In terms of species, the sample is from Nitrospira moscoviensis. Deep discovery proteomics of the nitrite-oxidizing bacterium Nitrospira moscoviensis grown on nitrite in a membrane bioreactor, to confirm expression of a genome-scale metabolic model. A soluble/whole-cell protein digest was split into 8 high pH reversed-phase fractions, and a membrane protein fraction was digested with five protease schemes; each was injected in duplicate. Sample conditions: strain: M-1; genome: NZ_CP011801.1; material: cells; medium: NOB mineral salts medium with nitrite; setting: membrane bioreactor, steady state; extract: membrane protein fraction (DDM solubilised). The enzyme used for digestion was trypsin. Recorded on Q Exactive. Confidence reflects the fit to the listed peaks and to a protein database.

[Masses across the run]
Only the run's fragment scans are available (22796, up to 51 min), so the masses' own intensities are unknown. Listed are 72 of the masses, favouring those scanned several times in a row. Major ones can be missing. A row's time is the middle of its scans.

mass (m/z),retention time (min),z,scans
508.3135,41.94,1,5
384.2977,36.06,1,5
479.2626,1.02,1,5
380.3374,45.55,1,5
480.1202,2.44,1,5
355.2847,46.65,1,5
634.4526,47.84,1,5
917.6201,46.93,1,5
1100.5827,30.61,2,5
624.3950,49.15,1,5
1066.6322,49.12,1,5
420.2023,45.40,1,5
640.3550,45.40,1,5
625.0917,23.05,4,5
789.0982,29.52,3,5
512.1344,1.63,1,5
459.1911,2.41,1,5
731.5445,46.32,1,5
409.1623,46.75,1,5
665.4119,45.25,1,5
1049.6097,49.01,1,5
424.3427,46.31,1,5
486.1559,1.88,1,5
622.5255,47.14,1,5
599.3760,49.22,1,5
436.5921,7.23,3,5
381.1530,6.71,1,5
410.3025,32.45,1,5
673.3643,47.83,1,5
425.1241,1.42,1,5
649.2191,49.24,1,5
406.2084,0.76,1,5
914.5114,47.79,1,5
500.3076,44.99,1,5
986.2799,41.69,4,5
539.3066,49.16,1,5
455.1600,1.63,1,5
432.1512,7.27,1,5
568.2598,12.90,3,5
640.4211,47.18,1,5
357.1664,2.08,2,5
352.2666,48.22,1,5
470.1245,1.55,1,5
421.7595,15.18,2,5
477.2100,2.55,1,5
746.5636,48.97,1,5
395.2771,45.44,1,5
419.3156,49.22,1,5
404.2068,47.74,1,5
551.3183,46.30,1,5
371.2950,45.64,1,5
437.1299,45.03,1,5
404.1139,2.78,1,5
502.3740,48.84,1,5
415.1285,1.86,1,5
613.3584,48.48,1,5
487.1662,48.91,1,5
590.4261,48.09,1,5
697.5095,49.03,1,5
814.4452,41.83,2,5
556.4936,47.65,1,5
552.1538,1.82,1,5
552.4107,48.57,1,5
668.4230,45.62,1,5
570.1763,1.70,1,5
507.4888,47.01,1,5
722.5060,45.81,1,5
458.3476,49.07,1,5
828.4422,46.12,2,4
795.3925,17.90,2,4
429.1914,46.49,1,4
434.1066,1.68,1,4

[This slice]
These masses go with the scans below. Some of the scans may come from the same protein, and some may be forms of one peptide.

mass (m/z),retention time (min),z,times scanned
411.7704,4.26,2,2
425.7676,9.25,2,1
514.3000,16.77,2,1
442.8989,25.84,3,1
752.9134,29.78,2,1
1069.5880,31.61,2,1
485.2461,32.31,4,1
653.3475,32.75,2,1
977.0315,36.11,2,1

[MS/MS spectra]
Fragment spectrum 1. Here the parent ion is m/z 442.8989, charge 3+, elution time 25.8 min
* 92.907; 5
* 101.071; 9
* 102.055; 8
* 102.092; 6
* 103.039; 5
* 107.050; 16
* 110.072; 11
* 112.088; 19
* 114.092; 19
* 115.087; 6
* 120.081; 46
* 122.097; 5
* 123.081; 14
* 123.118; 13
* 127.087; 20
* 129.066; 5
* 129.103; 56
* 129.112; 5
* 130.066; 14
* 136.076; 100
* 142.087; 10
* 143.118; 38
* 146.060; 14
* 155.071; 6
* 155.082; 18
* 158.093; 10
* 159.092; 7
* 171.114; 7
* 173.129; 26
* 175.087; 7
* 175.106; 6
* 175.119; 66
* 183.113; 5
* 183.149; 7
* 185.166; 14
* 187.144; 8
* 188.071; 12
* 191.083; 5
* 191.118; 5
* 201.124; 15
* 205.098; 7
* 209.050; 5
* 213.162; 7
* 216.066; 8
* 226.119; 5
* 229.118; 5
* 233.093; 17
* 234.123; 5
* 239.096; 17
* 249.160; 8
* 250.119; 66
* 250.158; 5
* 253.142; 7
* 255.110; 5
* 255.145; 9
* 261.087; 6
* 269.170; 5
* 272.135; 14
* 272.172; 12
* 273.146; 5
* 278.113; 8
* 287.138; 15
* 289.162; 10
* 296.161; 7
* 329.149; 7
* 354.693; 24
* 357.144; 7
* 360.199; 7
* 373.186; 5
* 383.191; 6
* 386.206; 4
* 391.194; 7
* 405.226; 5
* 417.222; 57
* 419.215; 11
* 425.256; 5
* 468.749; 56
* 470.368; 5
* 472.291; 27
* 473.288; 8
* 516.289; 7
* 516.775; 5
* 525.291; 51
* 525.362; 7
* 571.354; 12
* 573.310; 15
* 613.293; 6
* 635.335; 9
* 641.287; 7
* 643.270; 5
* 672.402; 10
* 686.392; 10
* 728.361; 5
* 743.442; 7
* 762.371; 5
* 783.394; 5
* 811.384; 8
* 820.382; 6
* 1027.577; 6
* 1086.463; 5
Annotation: 112.088: imm R-NH3; 129.112: imm R; 136.076: imm Y; 158.093: y1-NH3; 175.119: y1; 250.119: a2; 261.087: b2-NH3; 272.135: y2-NH3; 278.113: b2; 289.162: y2; 360.199: y3; 373.186: b3-H2O; 391.194: b3; 417.222: y4; 419.215: y8++; 468.749: y9++; 516.289: y5; 516.775: y10-NH3++; 525.291: y10++; 573.310: y6; 613.293: a5; 641.287: b5; 686.392: y7; 811.384: b7; 820.382: y8-NH3
Peptide matches: {"NYLVELGVGANR with a sodium ion in place of a proton (+21.982 Da); the site is not settled": "highly likely"}
Source protein: Peptidoglycan-associated protein (pal, A0A0K2GHI3)

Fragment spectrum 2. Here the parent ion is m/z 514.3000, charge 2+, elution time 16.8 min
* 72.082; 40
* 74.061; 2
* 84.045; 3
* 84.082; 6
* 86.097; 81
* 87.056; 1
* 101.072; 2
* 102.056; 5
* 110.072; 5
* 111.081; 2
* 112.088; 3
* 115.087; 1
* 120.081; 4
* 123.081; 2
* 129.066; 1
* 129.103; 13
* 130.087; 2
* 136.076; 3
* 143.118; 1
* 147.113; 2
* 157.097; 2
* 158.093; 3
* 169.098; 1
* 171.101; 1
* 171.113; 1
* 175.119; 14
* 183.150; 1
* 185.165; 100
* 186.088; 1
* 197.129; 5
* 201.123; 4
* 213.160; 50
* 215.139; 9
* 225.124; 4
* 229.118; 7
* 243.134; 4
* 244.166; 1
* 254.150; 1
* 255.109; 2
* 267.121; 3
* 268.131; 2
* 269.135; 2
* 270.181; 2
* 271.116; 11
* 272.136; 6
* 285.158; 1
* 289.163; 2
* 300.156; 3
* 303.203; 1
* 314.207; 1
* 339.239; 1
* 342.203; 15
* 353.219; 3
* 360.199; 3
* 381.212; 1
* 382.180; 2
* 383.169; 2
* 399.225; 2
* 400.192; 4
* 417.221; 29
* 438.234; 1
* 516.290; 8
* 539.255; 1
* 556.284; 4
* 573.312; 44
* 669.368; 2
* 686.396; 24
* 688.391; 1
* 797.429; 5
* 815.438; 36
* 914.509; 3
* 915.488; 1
Against scan 1, the neutral mass is about 299.09 Da lighter. The peaks in common include that scan's y1, y2, y3, y4, y5, y6 and y7. Moved by the same mass: that scan's b5 to 342.203 (b3 here).
Annotation: 72.082: imm V; 84.045: imm E-H2O; 86.097: imm L/I; 87.056: imm N; 101.072: internal GA-CO; 102.056: imm E; 112.088: imm R-NH3; 129.066: internal GA; 129.103: internal GV-CO; 143.118: internal LG-CO; 157.097: internal GV; 158.093: y1-NH3; 171.113: internal LG; 175.119: y1; 185.165: a2; 186.088: internal AN; 201.123: internal VE-CO; 213.160: b2; 215.139: internal EL-CO; 225.124: internal EL-H2O; 229.118: internal VE; 243.134: internal EL; 270.181: internal LGV; 272.136: y2-NH3; 285.158: internal GVGA; 289.163: y2; 300.156: internal ELG; 314.207: a3; 342.203: b3; 360.199: y3; 399.225: internal VELG; 400.192: y4-NH3; 417.221: y4; 516.290: y5; 556.284: y6-NH3; 573.312: y6; 669.368: y7-NH3; 686.396: y7; 797.429: y8-H2O; 815.438: y8; 914.509: y9
Peptide matches: {"LVELGVGANR": "almost certain"}
Source protein: Peptidoglycan-associated protein (pal, A0A0K2GHI3)

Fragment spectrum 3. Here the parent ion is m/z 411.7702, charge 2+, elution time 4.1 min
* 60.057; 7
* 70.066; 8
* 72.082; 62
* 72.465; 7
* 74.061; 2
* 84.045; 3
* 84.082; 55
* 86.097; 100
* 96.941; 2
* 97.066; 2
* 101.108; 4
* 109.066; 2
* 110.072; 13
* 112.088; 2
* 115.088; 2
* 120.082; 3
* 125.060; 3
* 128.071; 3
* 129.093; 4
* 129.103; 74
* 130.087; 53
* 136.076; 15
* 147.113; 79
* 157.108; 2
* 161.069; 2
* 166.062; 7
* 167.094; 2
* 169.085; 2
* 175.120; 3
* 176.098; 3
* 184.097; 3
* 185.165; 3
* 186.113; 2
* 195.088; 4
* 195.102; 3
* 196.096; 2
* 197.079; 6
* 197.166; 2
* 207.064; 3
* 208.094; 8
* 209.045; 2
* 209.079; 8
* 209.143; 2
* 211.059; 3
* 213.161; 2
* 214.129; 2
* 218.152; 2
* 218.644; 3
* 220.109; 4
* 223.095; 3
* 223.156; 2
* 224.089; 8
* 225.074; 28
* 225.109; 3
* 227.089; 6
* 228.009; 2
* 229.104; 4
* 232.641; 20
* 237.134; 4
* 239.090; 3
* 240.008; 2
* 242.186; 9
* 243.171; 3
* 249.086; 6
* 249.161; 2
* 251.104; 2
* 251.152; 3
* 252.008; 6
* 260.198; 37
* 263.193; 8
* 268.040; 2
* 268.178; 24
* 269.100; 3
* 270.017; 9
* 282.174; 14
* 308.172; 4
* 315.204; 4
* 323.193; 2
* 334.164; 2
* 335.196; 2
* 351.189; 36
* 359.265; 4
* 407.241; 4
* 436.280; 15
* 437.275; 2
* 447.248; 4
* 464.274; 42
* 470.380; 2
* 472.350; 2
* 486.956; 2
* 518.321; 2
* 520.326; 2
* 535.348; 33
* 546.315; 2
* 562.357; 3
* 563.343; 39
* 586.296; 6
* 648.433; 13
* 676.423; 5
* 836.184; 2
Annotation: 72.082: imm V; 84.082: imm K-NH3; 86.097: imm L/I; 101.108: imm K; 110.072: imm H; 112.088: imm R-NH3; 129.103: y1-H2O; 130.087: y1-NH3; 147.113: y1; 167.094: internal GH-CO; 185.165: internal LV-CO; 195.088: internal GH; 213.161: internal LV; 214.129: b2; 223.156: internal HL-CO; 232.641: b4++; 242.186: y2-H2O; 243.171: y2-NH3; 251.152: internal HL; 260.198: y2; 282.174: b5++; 308.172: internal GHL; 323.193: a3; 334.164: b3-NH3; 351.189: b3; 359.265: y3; 407.241: internal GHLV; 436.280: a4; 447.248: b4-NH3; 464.274: b4; 472.350: y4; 535.348: a5; 546.315: b5-NH3; 563.343: b5; 648.433: a6; 676.423: b6
Peptide matches: {"RGHLVLK": "almost certain"}
Source protein: Peptidoglycan-associated protein (pal, A0A0K2GHI3)

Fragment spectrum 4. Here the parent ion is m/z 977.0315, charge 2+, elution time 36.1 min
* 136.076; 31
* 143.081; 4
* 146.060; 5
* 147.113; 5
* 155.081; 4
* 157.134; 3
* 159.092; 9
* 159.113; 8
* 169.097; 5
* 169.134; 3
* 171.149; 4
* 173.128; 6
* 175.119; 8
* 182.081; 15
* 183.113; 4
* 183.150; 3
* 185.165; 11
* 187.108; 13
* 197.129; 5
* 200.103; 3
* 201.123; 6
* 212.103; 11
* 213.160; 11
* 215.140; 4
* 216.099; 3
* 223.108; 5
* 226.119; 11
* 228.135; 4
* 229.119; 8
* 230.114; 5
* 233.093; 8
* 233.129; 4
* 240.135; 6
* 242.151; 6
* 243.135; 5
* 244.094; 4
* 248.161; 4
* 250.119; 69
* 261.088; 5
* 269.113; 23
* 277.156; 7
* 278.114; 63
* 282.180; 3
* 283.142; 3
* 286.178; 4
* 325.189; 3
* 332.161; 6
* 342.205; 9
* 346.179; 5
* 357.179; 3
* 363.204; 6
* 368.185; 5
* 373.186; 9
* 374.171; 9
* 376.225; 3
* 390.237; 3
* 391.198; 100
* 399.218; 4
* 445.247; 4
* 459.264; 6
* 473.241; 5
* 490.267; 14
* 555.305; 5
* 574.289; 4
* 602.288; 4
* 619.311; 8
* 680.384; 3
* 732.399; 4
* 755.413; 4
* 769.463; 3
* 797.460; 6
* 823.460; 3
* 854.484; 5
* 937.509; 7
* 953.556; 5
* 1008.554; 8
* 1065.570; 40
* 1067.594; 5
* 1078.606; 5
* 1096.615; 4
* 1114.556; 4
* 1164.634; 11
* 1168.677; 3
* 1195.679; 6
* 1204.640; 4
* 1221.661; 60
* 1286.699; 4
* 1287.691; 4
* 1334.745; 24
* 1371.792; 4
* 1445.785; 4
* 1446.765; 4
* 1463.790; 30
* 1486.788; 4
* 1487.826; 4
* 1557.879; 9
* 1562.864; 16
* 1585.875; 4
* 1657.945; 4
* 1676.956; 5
Annotation: 136.076: imm Y; 159.113: internal SV-CO; 169.097: internal SV-H2O; 173.128: internal LS-CO; 182.081: y1; 183.113: internal LS-H2O; 185.165: internal LV-CO; 187.108: internal SV; 201.123: internal LS; 213.160: internal LV; 215.140: internal EL-CO; 228.135: internal VGA; 229.119: internal VE; 243.135: internal EL; 250.119: a2; 261.088: b2-NH3; 269.113: y2; 277.156: internal YL; 278.114: b2; 286.178: internal SVV; 342.205: internal LVE; 363.204: a3; 368.185: y3; 373.186: b3-H2O; 374.171: b3-NH3; 376.225: internal YLV; 391.198: b3; 473.241: b4-NH3; 490.267: b4; 602.288: b5-NH3; 619.311: b5; 732.399: b6; 823.460: y7; 937.509: y8; 1008.554: y9; 1065.570: y10; 1164.634: y11; 1204.640: y12-NH3; 1221.661: y12; 1286.699: b12; 1287.691: b12 iso1; 1334.745: y13; 1445.785: y14-H2O; 1446.765: y14-NH3; 1463.790: y14; 1486.788: b14; 1557.879: a15; 1562.864: y15; 1585.875: b15; 1657.945: y16-H2O
Peptide matches: {"NYLVELGVGANRLSVVSY": "almost certain"}
Source protein: Peptidoglycan-associated protein (pal, A0A0K2GHI3)

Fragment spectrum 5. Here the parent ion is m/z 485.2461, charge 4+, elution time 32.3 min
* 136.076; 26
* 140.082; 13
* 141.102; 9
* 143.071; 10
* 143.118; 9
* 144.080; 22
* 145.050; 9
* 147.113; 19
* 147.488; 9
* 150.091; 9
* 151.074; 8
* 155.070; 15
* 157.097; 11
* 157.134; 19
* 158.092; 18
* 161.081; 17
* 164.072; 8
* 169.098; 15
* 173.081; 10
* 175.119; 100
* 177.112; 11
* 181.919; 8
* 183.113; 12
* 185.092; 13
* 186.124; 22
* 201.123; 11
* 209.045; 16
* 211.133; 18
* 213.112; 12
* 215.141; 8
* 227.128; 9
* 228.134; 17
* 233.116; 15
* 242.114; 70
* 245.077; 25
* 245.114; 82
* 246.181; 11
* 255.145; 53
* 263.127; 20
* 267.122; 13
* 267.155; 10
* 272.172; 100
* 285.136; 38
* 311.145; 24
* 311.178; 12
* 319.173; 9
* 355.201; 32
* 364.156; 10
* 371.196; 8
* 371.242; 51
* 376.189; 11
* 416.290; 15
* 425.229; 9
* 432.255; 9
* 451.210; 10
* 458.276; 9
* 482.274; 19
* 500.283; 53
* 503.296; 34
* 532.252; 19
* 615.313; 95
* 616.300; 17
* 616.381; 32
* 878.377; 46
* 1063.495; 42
Annotation: 158.092: y1-NH3; 169.098: b2-NH3; 175.119: y1; 186.124: b2; 255.145: y2-NH3; 272.172: y2; 371.242: y3; 376.189: internal DFL; 482.274: y4-H2O; 500.283: y4; 532.252: b9++; 615.313: y5; 1063.495: b9
Peptide matches: {"GKGWRDTFDFLDEVPR": "highly likely"}
Source protein: NADH-quinone oxidoreductase subunit C (nuoC, A0A0K2G6P8)

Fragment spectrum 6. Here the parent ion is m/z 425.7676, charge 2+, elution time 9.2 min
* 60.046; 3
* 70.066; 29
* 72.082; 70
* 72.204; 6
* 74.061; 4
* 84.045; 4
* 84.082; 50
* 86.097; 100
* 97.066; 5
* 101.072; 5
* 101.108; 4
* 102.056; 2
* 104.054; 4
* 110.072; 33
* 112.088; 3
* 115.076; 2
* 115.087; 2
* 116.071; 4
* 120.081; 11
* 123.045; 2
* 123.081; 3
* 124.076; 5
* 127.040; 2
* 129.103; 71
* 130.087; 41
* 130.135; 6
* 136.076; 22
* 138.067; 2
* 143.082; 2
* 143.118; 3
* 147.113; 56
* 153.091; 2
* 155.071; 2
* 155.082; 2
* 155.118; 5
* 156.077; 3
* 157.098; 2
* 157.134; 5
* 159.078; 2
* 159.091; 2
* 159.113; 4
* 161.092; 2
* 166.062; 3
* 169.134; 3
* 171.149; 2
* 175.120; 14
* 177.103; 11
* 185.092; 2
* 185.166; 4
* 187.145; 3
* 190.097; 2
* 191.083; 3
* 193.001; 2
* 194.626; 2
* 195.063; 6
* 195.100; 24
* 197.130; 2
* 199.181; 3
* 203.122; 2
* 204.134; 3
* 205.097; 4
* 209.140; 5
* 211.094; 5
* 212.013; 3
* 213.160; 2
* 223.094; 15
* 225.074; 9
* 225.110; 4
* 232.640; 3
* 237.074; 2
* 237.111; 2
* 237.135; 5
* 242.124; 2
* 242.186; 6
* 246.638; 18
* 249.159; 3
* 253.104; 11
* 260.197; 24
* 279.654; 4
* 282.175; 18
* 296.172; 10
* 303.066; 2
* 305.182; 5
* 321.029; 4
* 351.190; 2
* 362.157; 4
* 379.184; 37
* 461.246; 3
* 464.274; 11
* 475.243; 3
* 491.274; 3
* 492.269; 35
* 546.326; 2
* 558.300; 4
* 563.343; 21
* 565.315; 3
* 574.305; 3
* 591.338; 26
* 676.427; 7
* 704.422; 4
Compared with scan 3, the neutral mass is about 27.99 Da heavier. Recurring here: that scan's y1 and y2. Shifted by that mass, divided by the ion's charge: that scan's b2 to 242.124, b3 to 379.184, b4 to 492.269, b4++ to 246.638, b5 to 591.338.
Annotation: 72.082: imm V; 84.082: imm K-NH3; 86.097: imm L/I; 101.108: imm K; 110.072: imm H; 112.088: imm R-NH3; 129.103: y1-H2O; 130.087: y1-NH3; 147.113: y1; 185.166: internal LV-CO; 213.160: internal LV; 242.124: b2; 242.186: y2-H2O; 246.638: b4++; 260.197: y2; 296.172: b5++; 351.190: a3; 362.157: b3-NH3; 379.184: b3; 464.274: a4; 475.243: b4-NH3; 492.269: b4; 563.343: a5; 591.338: b5; 676.427: a6; 704.422: b6
Peptide matches: {"(fo)-RGHLVLK": "more likely than not"}
Source protein: Peptidoglycan-associated protein (pal, A0A0K2GHI3), if the peptide is right

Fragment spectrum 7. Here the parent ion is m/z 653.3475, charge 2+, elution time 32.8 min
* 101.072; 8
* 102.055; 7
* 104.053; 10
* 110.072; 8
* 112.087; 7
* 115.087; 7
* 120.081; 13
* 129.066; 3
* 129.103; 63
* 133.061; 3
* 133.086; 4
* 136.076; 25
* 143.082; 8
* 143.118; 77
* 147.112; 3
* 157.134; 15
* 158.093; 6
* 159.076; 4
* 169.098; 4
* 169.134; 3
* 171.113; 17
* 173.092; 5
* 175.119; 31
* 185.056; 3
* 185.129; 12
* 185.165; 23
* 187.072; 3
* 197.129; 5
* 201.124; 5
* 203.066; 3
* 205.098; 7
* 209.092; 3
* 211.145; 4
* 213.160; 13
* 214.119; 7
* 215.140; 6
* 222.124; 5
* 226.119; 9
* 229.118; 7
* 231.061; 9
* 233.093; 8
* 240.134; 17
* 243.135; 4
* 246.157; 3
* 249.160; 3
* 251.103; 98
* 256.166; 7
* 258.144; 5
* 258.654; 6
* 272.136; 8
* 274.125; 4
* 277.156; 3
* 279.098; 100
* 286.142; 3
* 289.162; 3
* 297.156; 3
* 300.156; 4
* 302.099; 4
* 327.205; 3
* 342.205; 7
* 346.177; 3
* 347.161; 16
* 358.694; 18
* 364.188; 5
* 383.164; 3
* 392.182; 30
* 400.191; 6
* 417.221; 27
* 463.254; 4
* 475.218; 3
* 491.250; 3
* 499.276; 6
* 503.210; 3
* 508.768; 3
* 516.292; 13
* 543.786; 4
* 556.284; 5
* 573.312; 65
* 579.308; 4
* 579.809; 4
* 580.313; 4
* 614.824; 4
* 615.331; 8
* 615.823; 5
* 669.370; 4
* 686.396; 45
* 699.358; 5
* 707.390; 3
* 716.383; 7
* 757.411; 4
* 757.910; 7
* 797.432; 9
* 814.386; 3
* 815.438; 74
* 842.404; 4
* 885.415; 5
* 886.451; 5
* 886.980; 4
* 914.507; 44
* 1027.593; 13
Compared with scan 1, the neutral mass is about 20.99 Da lighter. Recurring here: scan 1's y1, y2, y4, y5, y6 and y7.
Annotation: 101.072: internal GA-CO; 102.055: imm E; 112.087: imm R-NH3; 129.066: internal GA; 136.076: imm Y; 143.118: internal LG-CO; 158.093: y1-NH3; 171.113: internal LG; 175.119: y1; 185.165: internal LV-CO; 201.124: internal VE-CO; 213.160: internal LV; 214.119: internal GVG; 215.140: internal EL-CO; 229.118: internal VE; 243.135: internal EL; 249.160: internal YL-CO; 251.103: a2; 272.136: y2-NH3; 277.156: internal YL; 279.098: b2; 289.162: y2; 300.156: internal ELG; 327.205: internal LGVG; 342.205: internal LVE; 364.188: a3; 392.182: b3; 400.191: y4-NH3; 417.221: y4; 463.254: a4; 491.250: b4; 516.292: y5; 556.284: y6-NH3; 573.312: y6; 669.370: y7-NH3; 686.396: y7; 797.432: y8-H2O; 815.438: y8; 914.507: y9; 1027.593: y10
Peptide matches: {"N(deam)YLVELGVGANR": "almost certain"}
Source protein: Peptidoglycan-associated protein (pal, A0A0K2GHI3)

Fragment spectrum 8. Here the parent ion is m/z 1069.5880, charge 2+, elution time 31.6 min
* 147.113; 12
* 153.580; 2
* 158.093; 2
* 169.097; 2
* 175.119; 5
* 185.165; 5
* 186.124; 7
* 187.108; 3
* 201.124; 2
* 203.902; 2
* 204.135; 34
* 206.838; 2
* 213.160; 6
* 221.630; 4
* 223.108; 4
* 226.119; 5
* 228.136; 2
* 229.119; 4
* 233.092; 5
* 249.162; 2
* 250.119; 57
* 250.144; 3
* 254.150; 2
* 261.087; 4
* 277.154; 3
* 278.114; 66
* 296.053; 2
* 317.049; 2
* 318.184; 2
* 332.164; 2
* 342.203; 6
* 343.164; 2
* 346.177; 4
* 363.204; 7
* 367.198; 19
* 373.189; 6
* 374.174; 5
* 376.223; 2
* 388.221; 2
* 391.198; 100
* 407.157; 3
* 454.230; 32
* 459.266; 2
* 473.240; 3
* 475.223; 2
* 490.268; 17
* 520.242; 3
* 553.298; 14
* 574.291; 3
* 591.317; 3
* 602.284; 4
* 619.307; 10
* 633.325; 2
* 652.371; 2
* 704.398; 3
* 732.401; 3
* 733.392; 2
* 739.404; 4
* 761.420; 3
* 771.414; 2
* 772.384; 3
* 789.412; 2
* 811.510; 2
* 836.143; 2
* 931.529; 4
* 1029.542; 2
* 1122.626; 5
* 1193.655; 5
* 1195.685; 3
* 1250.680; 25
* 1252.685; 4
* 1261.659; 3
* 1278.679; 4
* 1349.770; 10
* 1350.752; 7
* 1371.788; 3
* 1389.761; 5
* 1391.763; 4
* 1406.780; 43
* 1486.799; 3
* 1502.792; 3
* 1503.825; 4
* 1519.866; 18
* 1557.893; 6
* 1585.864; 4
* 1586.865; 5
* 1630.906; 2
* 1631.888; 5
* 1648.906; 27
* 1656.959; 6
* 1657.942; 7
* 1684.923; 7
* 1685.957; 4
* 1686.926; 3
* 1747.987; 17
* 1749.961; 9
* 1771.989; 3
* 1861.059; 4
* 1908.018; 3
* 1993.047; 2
Against scan 4, the neutral mass is about 185.11 Da heavier. Recurring here: scan 4's b2, b3, b4, b5, b6, b14 and b15. Moved by the same mass: that scan's y1 to 367.198 (y3 here), y2 to 454.230 (y4 here), y3 to 553.298 (y5 here), y8 to 1122.626 (y10 here), y9 to 1193.655 (y11 here).
Annotation: 147.113: y1; 185.165: internal LV-CO; 186.124: y2-H2O; 187.108: y2-NH3; 201.124: internal LS; 204.135: y2; 213.160: internal LV; 228.136: internal VGA; 229.119: internal VE; 249.162: internal YL-CO; 250.119: a2; 261.087: b2-NH3; 277.154: internal YL; 278.114: b2; 342.203: internal LVE; 363.204: a3; 367.198: y3; 373.189: b3-H2O; 374.174: b3-NH3; 376.223: internal YLV; 391.198: b3; 454.230: y4; 473.240: b4-NH3; 490.268: b4; 553.298: y5; 591.317: a5; 602.284: b5-NH3; 619.307: b5; 652.371: y6; 704.398: a6; 732.401: b6; 739.404: y7; 761.420: a7; 771.414: b7-H2O; 772.384: b7-NH3; 789.412: b7; 1122.626: y10; 1193.655: y11; 1250.680: y12; 1349.770: y13; 1389.761: y14-NH3; 1406.780: y14; 1486.799: b14; 1519.866: y15; 1585.864: b15; 1586.865: b15 iso1; 1630.906: y16-H2O; 1631.888: y16-NH3; 1648.906: y16; 1684.923: b16; 1747.987: y17; 1771.989: b17; 1861.059: y18
Peptide matches: {"NYLVELGVGANRLSVVSYGK": "almost certain"}
Source protein: Peptidoglycan-associated protein (pal, A0A0K2GHI3)

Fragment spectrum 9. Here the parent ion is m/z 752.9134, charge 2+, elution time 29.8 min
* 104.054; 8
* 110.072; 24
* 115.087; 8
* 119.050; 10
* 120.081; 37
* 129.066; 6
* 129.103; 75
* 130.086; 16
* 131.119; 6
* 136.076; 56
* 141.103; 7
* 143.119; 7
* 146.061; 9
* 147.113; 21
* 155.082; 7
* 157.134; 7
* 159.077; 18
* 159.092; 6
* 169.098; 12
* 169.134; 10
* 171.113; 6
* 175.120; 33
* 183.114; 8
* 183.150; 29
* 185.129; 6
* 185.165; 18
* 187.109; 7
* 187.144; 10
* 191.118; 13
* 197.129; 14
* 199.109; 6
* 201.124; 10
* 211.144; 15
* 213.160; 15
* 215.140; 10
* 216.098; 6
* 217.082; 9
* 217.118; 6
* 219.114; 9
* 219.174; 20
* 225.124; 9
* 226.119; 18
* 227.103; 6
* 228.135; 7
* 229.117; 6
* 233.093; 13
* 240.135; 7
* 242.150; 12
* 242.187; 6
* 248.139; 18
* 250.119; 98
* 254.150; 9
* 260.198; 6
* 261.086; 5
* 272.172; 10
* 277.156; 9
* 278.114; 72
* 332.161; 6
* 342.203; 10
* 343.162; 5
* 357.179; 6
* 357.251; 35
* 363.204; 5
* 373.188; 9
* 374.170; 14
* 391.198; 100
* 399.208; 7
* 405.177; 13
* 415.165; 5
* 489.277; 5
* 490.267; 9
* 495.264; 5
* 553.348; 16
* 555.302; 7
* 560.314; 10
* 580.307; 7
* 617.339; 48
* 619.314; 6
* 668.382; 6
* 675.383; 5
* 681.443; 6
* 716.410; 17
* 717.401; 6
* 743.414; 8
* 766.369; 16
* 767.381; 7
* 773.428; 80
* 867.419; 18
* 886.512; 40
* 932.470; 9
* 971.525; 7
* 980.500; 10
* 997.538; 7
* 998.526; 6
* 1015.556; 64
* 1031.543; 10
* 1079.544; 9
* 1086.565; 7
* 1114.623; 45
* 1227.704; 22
Against scan 4, this peptide measures about 448.24 Da lighter. The peaks in common include scan 4's b2, b3, b4 and b5. Shifted by that mass: scan 4's y8 to 489.277 (y4 here), y9 to 560.314 (y5 here), y10 to 617.339 (y6 here), y11 to 716.410 (y7 here), y12 to 773.428 (y8 here).
Annotation: 129.066: internal GA; 136.076: imm Y; 143.119: internal LG-CO; 171.113: internal LG; 185.165: internal LV-CO; 201.124: y2-H2O; 213.160: internal LV; 228.135: internal VGA; 229.117: internal VE; 250.119: a2; 261.086: b2-NH3; 277.156: internal YL; 278.114: b2; 342.203: internal LVE; 363.204: a3; 373.188: b3-H2O; 374.170: b3-NH3; 391.198: b3; 399.208: internal GANR; 489.277: y4; 490.267: b4; 560.314: y5; 617.339: y6; 619.314: b5; 716.410: y7; 773.428: y8; 886.512: y9; 997.538: y10-H2O; 998.526: b10-H2O; 1015.556: y10; 1114.623: y11; 1227.704: y12
Peptide matches: {"NYLVELGVGANRLS": "almost certain"}
Source protein: Peptidoglycan-associated protein (pal, A0A0K2GHI3)

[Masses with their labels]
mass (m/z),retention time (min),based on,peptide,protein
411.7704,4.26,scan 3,RGHLVLK,pal
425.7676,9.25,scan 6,(fo)-RGHLVLK (uncertain),"pal, if the peptide is right"
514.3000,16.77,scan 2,LVELGVGANR,pal
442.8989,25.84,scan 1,"NYLVELGVGANR plus a sodium ion in place of a proton (+21.982 Da), site not determined",pal
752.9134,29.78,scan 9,NYLVELGVGANRLS,pal
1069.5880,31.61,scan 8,NYLVELGVGANRLSVVSYGK,pal
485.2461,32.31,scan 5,GKGWRDTFDFLDEVPR,nuoC
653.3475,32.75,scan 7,N(deam)YLVELGVGANR,pal
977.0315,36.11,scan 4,NYLVELGVGANRLSVVSY,pal

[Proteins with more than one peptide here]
- Scans 1, 2, 3, 4, 7, 8 and 9: 6 peptides of Peptidoglycan-associated protein (pal, A0A0K2GHI3). These scans cover residues 200-219 and 237-243 of its 246 residues. Scan 6 may belong here too.